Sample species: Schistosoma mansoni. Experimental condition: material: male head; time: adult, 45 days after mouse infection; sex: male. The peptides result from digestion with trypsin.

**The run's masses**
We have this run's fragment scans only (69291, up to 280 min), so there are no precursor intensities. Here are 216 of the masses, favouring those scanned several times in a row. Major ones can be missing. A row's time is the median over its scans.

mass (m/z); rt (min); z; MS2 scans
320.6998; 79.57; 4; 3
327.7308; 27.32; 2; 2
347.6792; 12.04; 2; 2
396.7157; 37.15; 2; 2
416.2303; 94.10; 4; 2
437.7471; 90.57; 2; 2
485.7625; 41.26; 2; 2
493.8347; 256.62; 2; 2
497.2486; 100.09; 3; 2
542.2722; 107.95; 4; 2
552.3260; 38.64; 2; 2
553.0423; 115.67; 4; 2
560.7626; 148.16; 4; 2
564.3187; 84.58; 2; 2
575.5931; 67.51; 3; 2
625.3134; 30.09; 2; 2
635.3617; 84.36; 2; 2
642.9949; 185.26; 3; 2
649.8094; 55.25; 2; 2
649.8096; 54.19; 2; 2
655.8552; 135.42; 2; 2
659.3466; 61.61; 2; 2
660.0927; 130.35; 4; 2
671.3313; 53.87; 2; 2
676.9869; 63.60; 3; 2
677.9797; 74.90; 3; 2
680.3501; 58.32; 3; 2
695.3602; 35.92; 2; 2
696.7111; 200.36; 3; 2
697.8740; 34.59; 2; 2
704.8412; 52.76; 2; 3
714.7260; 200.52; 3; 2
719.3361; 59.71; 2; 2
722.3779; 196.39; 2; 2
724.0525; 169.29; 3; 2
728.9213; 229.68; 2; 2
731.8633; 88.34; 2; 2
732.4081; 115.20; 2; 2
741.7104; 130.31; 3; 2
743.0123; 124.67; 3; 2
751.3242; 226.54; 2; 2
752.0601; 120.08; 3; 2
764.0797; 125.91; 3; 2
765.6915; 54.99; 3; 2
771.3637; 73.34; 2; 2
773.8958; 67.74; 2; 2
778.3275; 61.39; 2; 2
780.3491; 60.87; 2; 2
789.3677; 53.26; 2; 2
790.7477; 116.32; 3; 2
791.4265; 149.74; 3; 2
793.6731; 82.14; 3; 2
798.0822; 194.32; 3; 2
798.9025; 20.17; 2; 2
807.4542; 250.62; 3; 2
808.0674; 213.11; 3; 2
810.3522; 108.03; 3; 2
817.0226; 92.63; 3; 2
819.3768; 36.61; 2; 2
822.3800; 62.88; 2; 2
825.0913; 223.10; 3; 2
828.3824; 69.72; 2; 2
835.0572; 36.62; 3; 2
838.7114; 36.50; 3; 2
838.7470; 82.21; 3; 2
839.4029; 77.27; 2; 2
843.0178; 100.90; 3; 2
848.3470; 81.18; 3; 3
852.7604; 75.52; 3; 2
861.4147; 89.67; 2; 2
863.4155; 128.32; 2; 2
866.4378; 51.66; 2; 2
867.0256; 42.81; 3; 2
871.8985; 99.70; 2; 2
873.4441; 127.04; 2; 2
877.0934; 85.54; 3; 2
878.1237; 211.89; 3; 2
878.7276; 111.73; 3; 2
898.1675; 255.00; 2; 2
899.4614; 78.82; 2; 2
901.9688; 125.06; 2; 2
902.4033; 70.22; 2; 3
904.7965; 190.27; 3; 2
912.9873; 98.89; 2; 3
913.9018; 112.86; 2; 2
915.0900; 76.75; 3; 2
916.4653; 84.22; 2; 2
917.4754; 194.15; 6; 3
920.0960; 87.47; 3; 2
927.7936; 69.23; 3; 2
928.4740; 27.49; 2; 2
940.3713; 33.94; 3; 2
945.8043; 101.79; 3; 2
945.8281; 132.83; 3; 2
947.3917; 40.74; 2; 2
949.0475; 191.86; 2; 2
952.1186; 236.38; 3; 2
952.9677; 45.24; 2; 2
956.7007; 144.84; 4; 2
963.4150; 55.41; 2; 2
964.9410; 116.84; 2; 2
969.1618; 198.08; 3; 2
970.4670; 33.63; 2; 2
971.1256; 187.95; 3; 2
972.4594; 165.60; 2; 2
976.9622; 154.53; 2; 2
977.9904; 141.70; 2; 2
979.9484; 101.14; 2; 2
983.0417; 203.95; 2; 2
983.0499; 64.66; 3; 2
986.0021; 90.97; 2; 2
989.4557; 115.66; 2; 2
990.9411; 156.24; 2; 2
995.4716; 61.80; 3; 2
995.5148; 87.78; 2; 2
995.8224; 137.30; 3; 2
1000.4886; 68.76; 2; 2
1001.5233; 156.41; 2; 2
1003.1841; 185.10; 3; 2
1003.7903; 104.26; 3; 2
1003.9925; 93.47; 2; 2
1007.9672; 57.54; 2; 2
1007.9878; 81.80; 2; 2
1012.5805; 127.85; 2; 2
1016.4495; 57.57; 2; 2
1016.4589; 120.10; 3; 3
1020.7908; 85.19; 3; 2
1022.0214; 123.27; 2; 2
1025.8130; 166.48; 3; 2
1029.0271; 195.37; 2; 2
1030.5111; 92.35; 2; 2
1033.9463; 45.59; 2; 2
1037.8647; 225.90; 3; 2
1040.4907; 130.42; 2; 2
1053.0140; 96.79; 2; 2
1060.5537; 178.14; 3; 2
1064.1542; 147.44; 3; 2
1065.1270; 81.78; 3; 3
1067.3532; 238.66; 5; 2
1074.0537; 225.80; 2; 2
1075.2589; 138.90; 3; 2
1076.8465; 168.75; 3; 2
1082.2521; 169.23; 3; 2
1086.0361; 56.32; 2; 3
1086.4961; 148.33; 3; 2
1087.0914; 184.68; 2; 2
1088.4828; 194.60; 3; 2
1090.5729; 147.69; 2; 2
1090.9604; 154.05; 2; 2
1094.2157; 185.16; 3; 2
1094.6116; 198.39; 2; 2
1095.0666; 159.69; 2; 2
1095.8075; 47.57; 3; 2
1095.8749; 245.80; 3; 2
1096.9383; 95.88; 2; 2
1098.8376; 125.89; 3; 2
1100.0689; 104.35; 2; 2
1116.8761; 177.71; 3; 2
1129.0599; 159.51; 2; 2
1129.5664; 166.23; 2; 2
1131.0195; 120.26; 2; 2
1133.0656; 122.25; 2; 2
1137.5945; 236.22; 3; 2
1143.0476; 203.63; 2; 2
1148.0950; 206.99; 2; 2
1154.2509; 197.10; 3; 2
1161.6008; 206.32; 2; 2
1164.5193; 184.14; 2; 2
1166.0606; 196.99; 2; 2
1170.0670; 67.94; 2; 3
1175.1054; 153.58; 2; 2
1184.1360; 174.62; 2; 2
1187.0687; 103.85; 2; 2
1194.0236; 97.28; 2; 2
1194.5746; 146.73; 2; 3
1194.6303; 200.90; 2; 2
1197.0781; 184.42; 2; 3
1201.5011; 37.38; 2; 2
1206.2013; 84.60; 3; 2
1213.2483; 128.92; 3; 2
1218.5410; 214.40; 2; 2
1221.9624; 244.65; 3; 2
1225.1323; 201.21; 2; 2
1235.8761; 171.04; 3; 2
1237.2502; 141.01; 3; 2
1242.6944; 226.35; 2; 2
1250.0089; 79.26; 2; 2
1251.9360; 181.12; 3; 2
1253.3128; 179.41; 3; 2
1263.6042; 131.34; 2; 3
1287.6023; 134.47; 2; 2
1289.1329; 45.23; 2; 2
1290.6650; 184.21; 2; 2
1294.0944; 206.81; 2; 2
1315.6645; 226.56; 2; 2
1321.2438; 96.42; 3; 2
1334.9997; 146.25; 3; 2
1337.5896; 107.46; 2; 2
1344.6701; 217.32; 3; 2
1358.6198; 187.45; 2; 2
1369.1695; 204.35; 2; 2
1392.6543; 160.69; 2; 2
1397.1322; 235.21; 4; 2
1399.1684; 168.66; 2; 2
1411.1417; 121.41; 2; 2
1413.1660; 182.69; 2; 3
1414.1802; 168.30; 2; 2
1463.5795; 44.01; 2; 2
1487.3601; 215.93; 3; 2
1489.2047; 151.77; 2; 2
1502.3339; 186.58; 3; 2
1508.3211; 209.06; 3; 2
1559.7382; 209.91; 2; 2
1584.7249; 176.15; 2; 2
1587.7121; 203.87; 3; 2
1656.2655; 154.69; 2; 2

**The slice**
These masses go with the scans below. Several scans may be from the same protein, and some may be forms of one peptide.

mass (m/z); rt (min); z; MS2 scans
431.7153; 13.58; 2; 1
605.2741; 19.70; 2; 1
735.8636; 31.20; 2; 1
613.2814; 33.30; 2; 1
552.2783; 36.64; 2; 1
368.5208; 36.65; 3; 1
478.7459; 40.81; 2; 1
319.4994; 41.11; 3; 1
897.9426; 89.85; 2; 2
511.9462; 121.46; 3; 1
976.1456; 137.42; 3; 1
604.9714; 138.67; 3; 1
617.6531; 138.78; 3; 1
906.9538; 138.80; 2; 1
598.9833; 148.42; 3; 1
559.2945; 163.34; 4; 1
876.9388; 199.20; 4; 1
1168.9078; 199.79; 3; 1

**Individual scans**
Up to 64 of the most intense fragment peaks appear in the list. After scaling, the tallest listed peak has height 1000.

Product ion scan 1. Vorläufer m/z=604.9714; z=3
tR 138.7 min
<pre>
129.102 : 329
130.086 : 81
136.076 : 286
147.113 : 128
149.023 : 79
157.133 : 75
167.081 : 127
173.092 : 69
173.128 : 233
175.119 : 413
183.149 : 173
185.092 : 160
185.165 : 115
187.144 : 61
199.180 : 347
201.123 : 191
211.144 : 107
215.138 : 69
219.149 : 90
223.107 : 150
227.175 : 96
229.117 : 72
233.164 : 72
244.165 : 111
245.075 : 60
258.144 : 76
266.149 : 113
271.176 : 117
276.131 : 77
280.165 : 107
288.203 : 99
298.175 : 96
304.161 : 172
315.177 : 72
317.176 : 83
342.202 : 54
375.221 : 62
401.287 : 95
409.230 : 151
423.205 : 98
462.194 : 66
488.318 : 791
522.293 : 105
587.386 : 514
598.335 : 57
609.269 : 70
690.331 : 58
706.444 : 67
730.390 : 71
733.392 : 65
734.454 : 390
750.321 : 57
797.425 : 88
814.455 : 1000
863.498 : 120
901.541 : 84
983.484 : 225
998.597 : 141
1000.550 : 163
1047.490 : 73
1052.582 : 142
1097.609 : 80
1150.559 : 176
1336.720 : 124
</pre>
Peptide candidates: {"AEKTEFDEEFVSLLR": "99%"}
Fragment assignments:
173.092,a2
175.119,y1
271.176,y2-NH3
288.203,y2
401.287,y3
488.318,y4
587.386,y5
734.454,y6
863.498,y7

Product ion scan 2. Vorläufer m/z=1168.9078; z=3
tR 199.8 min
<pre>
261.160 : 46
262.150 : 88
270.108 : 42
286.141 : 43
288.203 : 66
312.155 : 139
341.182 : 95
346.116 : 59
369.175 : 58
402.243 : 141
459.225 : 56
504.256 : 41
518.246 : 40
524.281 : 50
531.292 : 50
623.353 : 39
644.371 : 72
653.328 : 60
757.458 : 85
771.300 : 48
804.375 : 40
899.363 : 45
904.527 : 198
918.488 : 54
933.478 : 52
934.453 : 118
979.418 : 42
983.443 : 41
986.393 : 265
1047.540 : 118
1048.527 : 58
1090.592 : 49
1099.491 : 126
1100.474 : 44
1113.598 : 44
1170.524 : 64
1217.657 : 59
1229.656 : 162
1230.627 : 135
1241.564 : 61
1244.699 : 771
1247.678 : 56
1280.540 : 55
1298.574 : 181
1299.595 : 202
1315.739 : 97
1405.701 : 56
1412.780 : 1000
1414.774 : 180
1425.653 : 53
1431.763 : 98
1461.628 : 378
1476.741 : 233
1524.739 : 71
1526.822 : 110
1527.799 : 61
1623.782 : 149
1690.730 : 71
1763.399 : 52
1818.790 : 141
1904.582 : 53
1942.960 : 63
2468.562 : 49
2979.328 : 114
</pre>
Peptide candidates: {"LPAEHLGDTLLSIAVGVGAGTAYGAALSQC(cam)GEYSR": "90%"}
Fragment assignments:
262.150,y2
346.116,QC(cam)G internal
524.281,b10^2+
771.300,y6
899.363,y7
934.453,b9
979.418,y20-NH3^2+
986.393,y8
1047.540,b10
1099.491,y9
1170.524,y10
1229.656,b12-H2O
1241.564,y11
1247.678,b12
1280.540,y12-H2O
1298.574,y12
1431.763,b14
1461.628,y13
1690.730,y16
1818.790,y18

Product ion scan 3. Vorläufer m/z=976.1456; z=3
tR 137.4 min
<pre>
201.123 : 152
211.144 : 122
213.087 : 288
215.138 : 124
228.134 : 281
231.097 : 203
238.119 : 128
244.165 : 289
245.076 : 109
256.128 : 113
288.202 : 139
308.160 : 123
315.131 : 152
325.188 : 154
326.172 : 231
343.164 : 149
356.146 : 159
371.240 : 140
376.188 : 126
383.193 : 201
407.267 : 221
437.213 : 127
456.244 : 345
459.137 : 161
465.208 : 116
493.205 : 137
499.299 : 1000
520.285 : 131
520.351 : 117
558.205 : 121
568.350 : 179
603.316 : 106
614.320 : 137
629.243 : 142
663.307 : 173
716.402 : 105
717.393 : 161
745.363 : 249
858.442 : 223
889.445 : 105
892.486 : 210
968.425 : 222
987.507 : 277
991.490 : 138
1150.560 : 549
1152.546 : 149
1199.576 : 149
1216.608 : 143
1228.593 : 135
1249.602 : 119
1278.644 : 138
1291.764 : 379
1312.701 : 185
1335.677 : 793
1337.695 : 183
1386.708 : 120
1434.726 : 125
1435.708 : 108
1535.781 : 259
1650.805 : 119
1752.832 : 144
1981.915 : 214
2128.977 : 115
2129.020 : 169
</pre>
Peptide candidates: {"ETIGAGPTAFTETDTVGKYEIMDGAPVR": "99%"}
Fragment assignments:
201.123,TV internal
213.087,b2-H2O
215.138,TI internal
231.097,b2
238.119,GPT-H2O internal
256.128,GPT internal
325.188,GAPV internal
326.172,b3-H2O
371.240,y3
383.193,b4-H2O
499.299,y5
614.320,y6
745.363,y7
858.442,y8
987.507,y9
991.490,y18^2+
1150.560,y10
1199.576,y22^2+
1278.644,y11
1335.677,y12
1434.726,y13
1535.781,y14
1650.805,y15
1981.915,y18
2129.020,y19

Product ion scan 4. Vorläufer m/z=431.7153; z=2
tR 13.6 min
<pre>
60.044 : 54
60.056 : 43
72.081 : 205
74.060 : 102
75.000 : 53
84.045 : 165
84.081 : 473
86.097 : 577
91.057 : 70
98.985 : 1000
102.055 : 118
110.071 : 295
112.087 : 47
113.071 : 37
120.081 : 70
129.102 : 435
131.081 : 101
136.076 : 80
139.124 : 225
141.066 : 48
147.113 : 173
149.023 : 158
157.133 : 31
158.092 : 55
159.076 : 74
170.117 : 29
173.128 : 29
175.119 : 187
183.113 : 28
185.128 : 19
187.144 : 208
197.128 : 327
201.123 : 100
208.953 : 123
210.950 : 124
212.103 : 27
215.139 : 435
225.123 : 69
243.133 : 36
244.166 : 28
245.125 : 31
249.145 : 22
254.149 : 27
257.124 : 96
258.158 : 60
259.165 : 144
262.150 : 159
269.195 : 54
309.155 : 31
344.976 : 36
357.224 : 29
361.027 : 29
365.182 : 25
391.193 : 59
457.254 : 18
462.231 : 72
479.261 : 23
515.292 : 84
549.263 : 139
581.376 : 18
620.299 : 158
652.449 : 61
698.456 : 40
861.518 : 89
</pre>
Peptide candidates: {"EIASAESR": "99%"}
Fragment assignments:
60.044,Imm-S
84.045,Imm-E-H2O
86.097,Imm-L/I
102.055,a1
112.087,Imm-R-NH3
158.092,y1-NH3
175.119,y1
215.139,a2
225.123,b2-H2O
243.133,b2
245.125,y2-NH3
262.150,y2
391.193,y3
462.231,y4
549.263,y5
620.299,y6

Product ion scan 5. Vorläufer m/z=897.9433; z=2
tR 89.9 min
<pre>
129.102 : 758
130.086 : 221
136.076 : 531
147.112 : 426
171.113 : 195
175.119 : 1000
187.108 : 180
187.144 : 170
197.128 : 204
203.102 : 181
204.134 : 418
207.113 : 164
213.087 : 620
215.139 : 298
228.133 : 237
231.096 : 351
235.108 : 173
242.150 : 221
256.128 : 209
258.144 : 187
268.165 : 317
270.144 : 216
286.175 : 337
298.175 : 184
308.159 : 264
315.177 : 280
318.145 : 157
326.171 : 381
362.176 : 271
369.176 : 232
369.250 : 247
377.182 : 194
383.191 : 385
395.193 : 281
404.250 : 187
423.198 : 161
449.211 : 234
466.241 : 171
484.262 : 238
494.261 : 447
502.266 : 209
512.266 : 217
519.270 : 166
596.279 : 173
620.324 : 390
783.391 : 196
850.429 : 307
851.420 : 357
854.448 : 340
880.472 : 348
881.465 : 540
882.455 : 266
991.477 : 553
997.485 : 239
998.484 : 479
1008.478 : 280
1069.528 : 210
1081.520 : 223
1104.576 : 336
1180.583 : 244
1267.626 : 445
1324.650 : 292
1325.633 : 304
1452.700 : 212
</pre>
Against scan 3, this peptide measures about 1131.54 Da lighter. Shared peaks include scan 3's b2. Moved by the same mass: scan 3's y12 to 204.134 (y2 here), y15 to 519.270 (y5 here), y19 to 997.485 (y9 here).
Peptide candidates: {"ETIGAGPTAFTETDTVGK": "90%"}
Fragment assignments:
129.102,y1-H2O
130.086,y1-NH3
147.112,y1
187.108,y2-NH3
203.102,a2
204.134,y2
213.087,b2-H2O
231.096,b2
242.150,IGA internal
256.128,GPT internal
258.144,TVG internal
270.144,PTA internal
286.175,y3-NH3
326.171,b3-H2O
383.191,b4-H2O
404.250,y4
519.270,y5
620.324,y6
997.485,y9

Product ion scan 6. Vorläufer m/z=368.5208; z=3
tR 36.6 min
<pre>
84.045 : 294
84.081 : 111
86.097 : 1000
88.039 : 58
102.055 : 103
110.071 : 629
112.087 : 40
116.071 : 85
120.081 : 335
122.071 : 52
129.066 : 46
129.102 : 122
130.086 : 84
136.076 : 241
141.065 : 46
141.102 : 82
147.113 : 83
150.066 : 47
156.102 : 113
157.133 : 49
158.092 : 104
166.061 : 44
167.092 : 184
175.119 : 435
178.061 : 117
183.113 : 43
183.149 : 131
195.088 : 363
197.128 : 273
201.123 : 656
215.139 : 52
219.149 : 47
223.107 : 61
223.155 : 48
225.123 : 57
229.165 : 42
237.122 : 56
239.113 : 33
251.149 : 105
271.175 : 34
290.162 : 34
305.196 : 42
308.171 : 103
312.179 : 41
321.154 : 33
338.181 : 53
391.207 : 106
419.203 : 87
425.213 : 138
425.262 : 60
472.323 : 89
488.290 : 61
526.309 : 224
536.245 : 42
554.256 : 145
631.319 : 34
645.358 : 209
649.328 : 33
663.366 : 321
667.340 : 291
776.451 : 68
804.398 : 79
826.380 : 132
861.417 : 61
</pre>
Peptide candidates: {"ELGHLESYR": "99%"}
Fragment assignments:
84.045,Imm-E-H2O
86.097,Imm-L/I
102.055,a1
110.071,Imm-H
112.087,Imm-R-NH3
136.076,Imm-Y
158.092,y1-NH3
175.119,y1
215.139,a2
225.123,b2-H2O
308.171,LGH internal
321.154,y2-NH3
338.181,y2
419.203,b4-H2O
425.213,y3
536.245,y4-H2O
554.256,y4
649.328,y5-H2O
667.340,y5
804.398,y6
861.417,y7
Probable second peptide in the scan: DIPLHTLHR [z=3] - y2 312.179, y3 425.262, y4 526.309, y5 663.366, y6 776.451

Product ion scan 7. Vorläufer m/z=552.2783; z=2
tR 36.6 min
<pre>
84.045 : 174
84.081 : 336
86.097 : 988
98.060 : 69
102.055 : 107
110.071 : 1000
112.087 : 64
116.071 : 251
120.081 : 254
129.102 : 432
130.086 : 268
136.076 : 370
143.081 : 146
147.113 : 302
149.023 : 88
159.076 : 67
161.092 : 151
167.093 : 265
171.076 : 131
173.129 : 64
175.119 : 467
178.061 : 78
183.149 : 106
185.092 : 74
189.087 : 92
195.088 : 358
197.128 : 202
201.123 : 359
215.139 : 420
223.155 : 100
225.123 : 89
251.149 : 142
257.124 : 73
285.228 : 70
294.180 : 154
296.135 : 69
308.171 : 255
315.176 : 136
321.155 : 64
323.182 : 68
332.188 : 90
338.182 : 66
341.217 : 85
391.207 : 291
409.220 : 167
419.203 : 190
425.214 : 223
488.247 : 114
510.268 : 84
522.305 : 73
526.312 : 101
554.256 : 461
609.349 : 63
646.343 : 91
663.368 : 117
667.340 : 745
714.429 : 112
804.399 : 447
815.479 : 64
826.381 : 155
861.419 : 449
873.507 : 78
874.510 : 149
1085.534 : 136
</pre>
Same neutral mass as scan 6, in a different charge state and at about the same time. The peaks in common include scan 6's y1, y2, y3, y4, y5, y6 and y7.
Peptide candidates: {"ELGHLESYR": "99%"}
Fragment assignments:
84.045,Imm-E-H2O
86.097,Imm-L/I
102.055,a1
110.071,Imm-H
112.087,Imm-R-NH3
136.076,Imm-Y
167.093,GH-CO internal
175.119,y1
195.088,GH internal
215.139,a2
223.155,HL-CO internal
225.123,b2-H2O
251.149,HL internal
308.171,LGH internal
321.155,y2-NH3
338.182,y2
419.203,b4-H2O
425.214,y3
554.256,y4
667.340,y5
804.399,y6
861.419,y7

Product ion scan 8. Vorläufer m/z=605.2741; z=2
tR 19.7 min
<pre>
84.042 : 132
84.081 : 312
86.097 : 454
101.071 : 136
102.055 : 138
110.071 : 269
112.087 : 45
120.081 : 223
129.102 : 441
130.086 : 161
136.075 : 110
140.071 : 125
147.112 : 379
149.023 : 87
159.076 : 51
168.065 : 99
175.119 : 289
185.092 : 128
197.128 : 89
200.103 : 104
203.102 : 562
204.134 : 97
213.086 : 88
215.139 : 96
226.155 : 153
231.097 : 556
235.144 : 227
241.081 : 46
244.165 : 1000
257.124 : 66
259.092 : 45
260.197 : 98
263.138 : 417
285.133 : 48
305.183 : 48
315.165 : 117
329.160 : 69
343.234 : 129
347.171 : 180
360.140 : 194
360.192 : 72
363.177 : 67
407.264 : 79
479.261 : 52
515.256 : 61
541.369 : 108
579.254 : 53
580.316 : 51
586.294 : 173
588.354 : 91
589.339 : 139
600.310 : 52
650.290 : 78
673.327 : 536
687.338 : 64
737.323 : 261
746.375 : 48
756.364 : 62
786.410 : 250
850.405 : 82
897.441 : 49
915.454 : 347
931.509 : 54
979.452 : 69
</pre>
Peptide candidates: {"TEELSAQM(ox)ER": "99%"}
Fragment assignments:
86.097,Imm-L/I
101.071,Imm-Q
102.055,Imm-E
112.087,Imm-R-NH3
175.119,y1
203.102,a2
213.086,b2-H2O
231.097,b2
360.140,b3
515.256,y4-CH4SO
579.254,y4
586.294,y5-CH4SO
650.290,y5
673.327,y6-CH4SO
737.323,y6
786.410,y7-CH4SO
850.405,y7
915.454,y8-CH4SO
979.452,y8

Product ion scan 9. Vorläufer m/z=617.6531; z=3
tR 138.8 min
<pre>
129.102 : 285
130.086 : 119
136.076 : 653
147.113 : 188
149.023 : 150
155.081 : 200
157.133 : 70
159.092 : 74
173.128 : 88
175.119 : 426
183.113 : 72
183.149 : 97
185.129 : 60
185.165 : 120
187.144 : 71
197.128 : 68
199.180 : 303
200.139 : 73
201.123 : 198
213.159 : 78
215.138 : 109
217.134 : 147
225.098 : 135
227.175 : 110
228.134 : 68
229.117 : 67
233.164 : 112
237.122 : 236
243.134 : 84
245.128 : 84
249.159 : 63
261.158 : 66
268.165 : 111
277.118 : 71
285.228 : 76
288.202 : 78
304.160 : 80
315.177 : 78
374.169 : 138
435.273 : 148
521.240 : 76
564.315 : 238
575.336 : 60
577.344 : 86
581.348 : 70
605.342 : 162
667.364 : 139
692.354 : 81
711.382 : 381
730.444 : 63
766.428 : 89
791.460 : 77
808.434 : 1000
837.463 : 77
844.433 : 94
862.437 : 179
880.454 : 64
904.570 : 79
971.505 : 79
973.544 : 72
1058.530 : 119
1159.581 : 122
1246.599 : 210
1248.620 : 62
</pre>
Peptide candidates: {"PGILSHSTSYPFEFLR": "99%"}
Fragment assignments:
136.076,Imm-Y
155.081,b2
173.128,LS-CO internal
175.119,y1
183.113,LS-H2O internal
199.180,IL-CO internal
201.123,LS internal
217.134,PF-CO internal
225.098,SH internal
227.175,IL internal
233.164,FL-CO internal
245.128,PF internal
261.158,FL internal
268.165,b3
277.118,FE internal
288.202,y2
374.169,PFE internal
435.273,y3
521.240,PFEF internal
564.315,y4
577.344,a6
605.342,b6
711.382,y5
808.434,y6
862.437,b9-H2O
880.454,b9
971.505,y7
1058.530,y8
1159.581,y9
1246.599,y10

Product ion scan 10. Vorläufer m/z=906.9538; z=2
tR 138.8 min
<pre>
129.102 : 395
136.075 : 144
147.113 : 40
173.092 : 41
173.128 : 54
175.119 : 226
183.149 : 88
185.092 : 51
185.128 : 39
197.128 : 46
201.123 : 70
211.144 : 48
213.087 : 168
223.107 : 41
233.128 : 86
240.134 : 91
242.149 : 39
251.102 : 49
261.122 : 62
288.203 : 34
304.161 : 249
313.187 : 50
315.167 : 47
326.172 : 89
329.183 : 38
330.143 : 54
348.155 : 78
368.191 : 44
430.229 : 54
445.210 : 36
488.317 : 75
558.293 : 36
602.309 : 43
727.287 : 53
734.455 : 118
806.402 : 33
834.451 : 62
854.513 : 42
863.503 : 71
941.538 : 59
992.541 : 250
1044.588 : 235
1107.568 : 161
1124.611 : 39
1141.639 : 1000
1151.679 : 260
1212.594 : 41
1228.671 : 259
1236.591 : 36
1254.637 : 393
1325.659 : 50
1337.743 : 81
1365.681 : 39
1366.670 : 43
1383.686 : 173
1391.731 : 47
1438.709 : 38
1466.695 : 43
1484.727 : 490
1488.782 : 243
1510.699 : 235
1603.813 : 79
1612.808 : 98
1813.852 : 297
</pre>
Same neutral mass as scan 1, in a different charge state and at about the same time. Recurring here: that scan's y1, y2, y4, y6 and y7.
Peptide candidates: {"AEKTEFDEEFVSLLR": "99%"}
Fragment assignments:
173.092,a2
175.119,y1
288.203,y2
329.183,b3
430.229,b4
488.317,y4
734.455,y6
863.503,y7
992.541,y8
1107.568,y9
1254.637,y10
1365.681,y11-H2O
1383.686,y11
1484.727,y12
1612.808,y13

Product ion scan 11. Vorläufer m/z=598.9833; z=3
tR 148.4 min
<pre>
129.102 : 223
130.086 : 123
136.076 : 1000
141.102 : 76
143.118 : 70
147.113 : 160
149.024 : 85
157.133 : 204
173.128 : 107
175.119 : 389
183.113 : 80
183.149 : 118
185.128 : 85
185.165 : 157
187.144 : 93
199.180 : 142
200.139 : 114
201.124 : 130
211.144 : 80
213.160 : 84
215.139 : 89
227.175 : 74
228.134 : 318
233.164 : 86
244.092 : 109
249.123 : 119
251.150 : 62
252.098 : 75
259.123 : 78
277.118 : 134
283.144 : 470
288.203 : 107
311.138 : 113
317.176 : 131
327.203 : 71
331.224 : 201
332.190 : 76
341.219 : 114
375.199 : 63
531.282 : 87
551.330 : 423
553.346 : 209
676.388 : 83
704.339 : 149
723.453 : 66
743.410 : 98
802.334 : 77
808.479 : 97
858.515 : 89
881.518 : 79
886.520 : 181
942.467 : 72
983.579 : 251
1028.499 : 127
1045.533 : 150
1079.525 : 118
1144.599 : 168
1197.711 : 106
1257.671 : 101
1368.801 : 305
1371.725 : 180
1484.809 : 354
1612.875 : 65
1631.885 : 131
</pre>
Peptide candidates: {"YFLNLVLLDEEDRR": "99%"}
Fragment assignments:
136.076,Imm-Y
175.119,y1
283.144,a2
311.138,b2
327.203,NLV internal
331.224,y2
341.219,LNL internal
704.339,y5
802.334,y6-NH3
1028.499,y8-NH3
1045.533,y8
1144.599,y9
1257.671,y10
1371.725,y11
1484.809,y12
1631.885,y13

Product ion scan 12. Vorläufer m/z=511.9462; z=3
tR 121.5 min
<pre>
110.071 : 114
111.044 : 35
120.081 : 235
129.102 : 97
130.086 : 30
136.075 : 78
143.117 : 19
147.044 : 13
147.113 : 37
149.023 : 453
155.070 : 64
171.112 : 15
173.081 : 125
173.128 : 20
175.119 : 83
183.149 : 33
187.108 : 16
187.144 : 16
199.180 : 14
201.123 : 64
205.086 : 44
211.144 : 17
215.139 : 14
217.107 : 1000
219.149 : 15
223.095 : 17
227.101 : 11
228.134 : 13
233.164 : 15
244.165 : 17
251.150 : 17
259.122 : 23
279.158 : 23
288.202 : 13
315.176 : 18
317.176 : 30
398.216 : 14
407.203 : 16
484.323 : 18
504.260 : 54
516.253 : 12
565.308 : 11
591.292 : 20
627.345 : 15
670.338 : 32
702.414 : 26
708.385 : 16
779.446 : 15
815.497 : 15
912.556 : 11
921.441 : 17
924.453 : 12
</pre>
Peptide candidates: {"LFLHVYGLSPTMR": "90%"}
Fragment assignments:
110.071,Imm-H
120.081,Imm-F
136.075,Imm-Y
175.119,y1
233.164,a2
407.203,y3
504.260,y4
591.292,y5
924.453,y8

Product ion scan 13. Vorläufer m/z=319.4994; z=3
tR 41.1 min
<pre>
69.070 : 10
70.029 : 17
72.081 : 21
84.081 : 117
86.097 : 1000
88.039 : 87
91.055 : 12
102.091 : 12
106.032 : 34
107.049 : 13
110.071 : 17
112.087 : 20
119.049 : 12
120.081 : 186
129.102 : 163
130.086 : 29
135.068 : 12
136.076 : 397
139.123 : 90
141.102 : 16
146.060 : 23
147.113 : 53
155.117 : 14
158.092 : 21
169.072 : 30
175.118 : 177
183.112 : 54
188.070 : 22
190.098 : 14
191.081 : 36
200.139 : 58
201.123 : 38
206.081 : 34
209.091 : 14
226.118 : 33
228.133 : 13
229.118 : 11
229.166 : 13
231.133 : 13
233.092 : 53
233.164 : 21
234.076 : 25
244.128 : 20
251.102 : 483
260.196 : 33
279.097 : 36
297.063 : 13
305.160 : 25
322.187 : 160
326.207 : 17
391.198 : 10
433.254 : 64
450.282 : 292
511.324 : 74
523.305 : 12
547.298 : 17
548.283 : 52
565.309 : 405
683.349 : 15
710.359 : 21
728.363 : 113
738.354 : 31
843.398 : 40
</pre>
Peptide candidates: {"LDYDKFR": "99%"}
Fragment assignments:
84.081,Imm-K-NH3
86.097,Imm-L/I
88.039,Imm-D
112.087,Imm-R-NH3
120.081,Imm-F
136.076,Imm-Y
158.092,y1-NH3
175.118,y1
201.123,a2
229.118,b2
244.128,DK internal
251.102,DY-CO internal
279.097,DY internal
305.160,y2-NH3
322.187,y2
391.198,DKF internal
433.254,y3-NH3
450.282,y3
547.298,y4-H2O
548.283,y4-NH3
565.309,y4
710.359,y5-H2O
843.398,y6

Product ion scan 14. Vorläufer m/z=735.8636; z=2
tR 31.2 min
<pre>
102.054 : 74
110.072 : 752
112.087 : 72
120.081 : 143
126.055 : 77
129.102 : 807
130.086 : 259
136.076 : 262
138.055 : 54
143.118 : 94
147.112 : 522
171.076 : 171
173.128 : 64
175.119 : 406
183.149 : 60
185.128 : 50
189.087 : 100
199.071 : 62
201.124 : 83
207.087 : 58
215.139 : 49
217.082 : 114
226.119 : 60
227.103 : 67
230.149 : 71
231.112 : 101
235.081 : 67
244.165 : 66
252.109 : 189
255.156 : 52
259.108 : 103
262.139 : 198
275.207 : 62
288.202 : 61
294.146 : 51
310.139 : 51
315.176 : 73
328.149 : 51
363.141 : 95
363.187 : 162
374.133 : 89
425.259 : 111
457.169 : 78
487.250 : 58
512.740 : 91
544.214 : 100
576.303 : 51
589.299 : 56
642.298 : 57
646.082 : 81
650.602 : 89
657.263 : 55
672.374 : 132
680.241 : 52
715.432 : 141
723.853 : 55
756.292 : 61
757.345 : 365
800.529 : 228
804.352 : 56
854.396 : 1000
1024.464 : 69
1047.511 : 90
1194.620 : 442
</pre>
Peptide candidates: {"HNEYPDPETLKK": "90%"}
Fragment assignments:
102.054,Imm-E
110.072,Imm-H
129.102,y1-H2O
130.086,y1-NH3
136.076,Imm-Y
147.112,y1
235.081,b2-NH3
252.109,b2
275.207,y2
310.139,PDP internal
328.149,PET internal
363.141,b3-H2O
544.214,b4
715.432,y6
756.292,b6

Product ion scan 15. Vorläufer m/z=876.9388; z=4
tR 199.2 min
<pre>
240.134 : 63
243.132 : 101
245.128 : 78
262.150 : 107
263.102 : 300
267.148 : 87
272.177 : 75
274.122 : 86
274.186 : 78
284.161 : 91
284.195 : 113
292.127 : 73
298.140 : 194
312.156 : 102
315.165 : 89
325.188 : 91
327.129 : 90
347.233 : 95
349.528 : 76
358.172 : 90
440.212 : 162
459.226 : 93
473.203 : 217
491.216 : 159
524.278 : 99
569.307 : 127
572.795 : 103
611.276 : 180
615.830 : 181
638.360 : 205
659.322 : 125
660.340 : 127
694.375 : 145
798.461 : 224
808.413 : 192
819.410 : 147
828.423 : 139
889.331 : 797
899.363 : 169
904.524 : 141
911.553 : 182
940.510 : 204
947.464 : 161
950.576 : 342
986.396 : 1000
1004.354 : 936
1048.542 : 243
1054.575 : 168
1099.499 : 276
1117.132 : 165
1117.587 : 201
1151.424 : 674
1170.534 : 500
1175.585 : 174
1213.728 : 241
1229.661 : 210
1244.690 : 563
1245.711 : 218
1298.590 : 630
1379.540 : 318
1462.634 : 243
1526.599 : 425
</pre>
The same neutral mass as scan 2, at another charge. The peaks in common include scan 2's b10^2+, y2, y7, y8, y9, y10 and y12.
Peptide candidates: {"LPAEHLGDTLLSIAVGVGAGTAYGAALSQC(cam)GEYSR": "60%"}
Fragment assignments:
245.128,y2-NH3
262.150,y2
284.195,IAV internal
292.127,AYG internal
298.140,PAE internal
524.278,b10^2+
611.276,y5
899.363,y7
986.396,y8
1099.499,y9
1170.534,y10
1229.661,b12-H2O
1298.590,y12

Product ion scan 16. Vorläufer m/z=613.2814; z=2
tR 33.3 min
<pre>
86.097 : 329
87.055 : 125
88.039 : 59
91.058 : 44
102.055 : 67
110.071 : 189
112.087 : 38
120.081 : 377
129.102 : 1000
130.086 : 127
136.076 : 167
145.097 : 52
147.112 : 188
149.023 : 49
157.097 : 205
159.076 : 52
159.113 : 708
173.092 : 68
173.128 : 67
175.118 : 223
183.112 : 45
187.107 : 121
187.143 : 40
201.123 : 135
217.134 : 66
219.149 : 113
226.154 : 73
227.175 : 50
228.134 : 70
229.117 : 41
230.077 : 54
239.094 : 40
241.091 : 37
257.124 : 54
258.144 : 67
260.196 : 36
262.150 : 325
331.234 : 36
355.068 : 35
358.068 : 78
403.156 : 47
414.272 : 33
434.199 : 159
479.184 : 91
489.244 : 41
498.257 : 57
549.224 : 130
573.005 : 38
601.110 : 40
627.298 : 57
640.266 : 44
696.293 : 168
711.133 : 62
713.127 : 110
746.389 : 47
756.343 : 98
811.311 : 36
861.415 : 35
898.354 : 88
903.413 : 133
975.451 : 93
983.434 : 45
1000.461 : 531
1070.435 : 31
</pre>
Peptide candidates: {"SVNDSNMM(ox)ALK": "45%", "SVNDSNM(ox)MALK": "45%"}
The fragments leave the site open.
Fragment assignments (top candidate):
86.097,Imm-L/I
87.055,Imm-N
88.039,Imm-D
129.102,y1-H2O
130.086,y1-NH3
147.112,y1
159.113,a2
187.107,b2
260.196,y2
331.234,y3
414.272,y4-CH4SO
746.389,y7-CH4SO
861.415,y8-CH4SO
975.451,y9-CH4SO

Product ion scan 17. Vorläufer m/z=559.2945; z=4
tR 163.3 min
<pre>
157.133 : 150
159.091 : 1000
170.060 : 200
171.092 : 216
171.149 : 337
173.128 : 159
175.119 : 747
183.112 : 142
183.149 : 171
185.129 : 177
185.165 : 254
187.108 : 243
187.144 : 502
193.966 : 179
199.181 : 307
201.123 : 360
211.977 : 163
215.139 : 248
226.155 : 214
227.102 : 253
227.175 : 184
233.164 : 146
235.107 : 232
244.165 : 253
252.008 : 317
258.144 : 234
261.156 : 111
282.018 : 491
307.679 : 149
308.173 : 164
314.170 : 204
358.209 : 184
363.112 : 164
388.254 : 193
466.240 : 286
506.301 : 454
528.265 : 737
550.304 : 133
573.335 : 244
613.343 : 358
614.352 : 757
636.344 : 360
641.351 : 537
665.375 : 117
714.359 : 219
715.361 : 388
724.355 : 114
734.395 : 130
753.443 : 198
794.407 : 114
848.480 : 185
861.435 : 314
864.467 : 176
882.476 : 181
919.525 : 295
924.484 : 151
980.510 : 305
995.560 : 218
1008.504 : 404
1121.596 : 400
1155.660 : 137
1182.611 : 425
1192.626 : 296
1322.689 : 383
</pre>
Peptide candidates: {"TLC(cam)VLHHFLAIEWPEIQK": "90%"}
Fragment assignments:
159.091,Imm-W
187.144,a2
215.139,b2
258.144,y2-NH3
307.679,y5^2+
314.170,AIE internal
388.254,y3
614.352,y5
861.435,b7
980.510,b16^2+
1008.504,b8
1121.596,b9
1192.626,b10

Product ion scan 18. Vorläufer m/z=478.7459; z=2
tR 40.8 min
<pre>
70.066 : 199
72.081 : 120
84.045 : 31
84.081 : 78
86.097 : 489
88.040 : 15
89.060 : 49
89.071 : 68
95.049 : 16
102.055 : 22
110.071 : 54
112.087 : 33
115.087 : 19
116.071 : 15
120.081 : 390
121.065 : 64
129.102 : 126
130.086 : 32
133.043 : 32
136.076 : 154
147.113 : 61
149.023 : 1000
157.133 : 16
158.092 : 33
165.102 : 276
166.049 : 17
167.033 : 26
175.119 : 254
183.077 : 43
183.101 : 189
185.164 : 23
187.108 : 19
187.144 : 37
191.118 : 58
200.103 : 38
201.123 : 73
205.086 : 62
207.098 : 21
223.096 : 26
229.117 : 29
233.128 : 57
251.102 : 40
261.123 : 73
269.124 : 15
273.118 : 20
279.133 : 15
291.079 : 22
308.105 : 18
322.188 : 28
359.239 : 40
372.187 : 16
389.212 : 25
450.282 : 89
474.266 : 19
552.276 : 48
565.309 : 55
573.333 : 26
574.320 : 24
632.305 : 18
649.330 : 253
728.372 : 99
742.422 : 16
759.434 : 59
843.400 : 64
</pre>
Same neutral mass as scan 13, in a different charge state and at about the same time. Shared peaks include scan 13's b2, y1, y2, y3, y4 and y6.
Peptide candidates: {"LDYDKFR": "99%"}
Fragment assignments:
84.081,Imm-K-NH3
86.097,Imm-L/I
88.040,Imm-D
112.087,Imm-R-NH3
120.081,Imm-F
136.076,Imm-Y
158.092,y1-NH3
175.119,y1
201.123,a2
229.117,b2
322.188,y2
450.282,y3
565.309,y4
728.372,y5
843.400,y6

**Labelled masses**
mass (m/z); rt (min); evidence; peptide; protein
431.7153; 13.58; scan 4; EIASAESR; Putative endophilin B1 (A0A3Q0KS21)
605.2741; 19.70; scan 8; TEELSAQM(ox)ER; Putative endophilin B1 (A0A3Q0KS21)
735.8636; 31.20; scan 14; HNEYPDPETLKK; Putative endophilin B1 (A0A3Q0KS21)
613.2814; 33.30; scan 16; SVNDSNMM(ox)ALK (site uncertain); Putative endophilin B1 (A0A3Q0KS21)
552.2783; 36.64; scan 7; ELGHLESYR; Putative endophilin B1 (A0A3Q0KS21)
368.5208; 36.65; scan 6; ELGHLESYR; Putative endophilin B1 (A0A3Q0KS21)
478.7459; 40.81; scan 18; LDYDKFR; Putative endophilin B1 (A0A3Q0KS21)
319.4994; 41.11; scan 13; LDYDKFR; Putative endophilin B1 (A0A3Q0KS21)
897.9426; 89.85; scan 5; ETIGAGPTAFTETDTVGK; Putative vacuolar protein sorting 26, vps26 (A0A3Q0KV94)
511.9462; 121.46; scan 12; LFLHVYGLSPTMR; Putative vacuolar protein sorting 26, vps26 (A0A3Q0KV94)
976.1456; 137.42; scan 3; ETIGAGPTAFTETDTVGKYEIMDGAPVR; Putative vacuolar protein sorting 26, vps26 (A0A3Q0KV94)
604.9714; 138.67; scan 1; AEKTEFDEEFVSLLR; Putative endophilin B1 (A0A3Q0KS21)
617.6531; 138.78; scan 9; PGILSHSTSYPFEFLR; Putative vacuolar protein sorting 26, vps26 (A0A3Q0KV94)
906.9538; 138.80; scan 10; AEKTEFDEEFVSLLR; Putative endophilin B1 (A0A3Q0KS21)
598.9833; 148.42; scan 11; YFLNLVLLDEEDRR; Putative vacuolar protein sorting 26, vps26 (A0A3Q0KV94)
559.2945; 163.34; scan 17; TLC(cam)VLHHFLAIEWPEIQK; Putative endophilin B1 (A0A3Q0KS21)
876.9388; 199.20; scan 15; LPAEHLGDTLLSIAVGVGAGTAYGAALSQC(cam)GEYSR (uncertain); Putative endophilin B1 (A0A3Q0KS21), if the peptide is right
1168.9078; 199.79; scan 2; LPAEHLGDTLLSIAVGVGAGTAYGAALSQC(cam)GEYSR; Putative endophilin B1 (A0A3Q0KS21)

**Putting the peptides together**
- Scans 1, 2, 4, 6, 7, 8, 10, 13, 14, 16, 17 and 18: 9 peptides of Putative endophilin B1 (A0A3Q0KS21). These scans cover residues 26-40, 93-135, 144-177, 182-193, 217-227 and 244-253 of its 255 residues. Scan 15 may belong here too.
- Scans 3, 5, 9, 11 and 12: 5 peptides of Putative vacuolar protein sorting 26, vps26 (A0A3Q0KV94). These scans cover residues 96-111, 213-240, 248-260 and 270-283 of its 445 residues.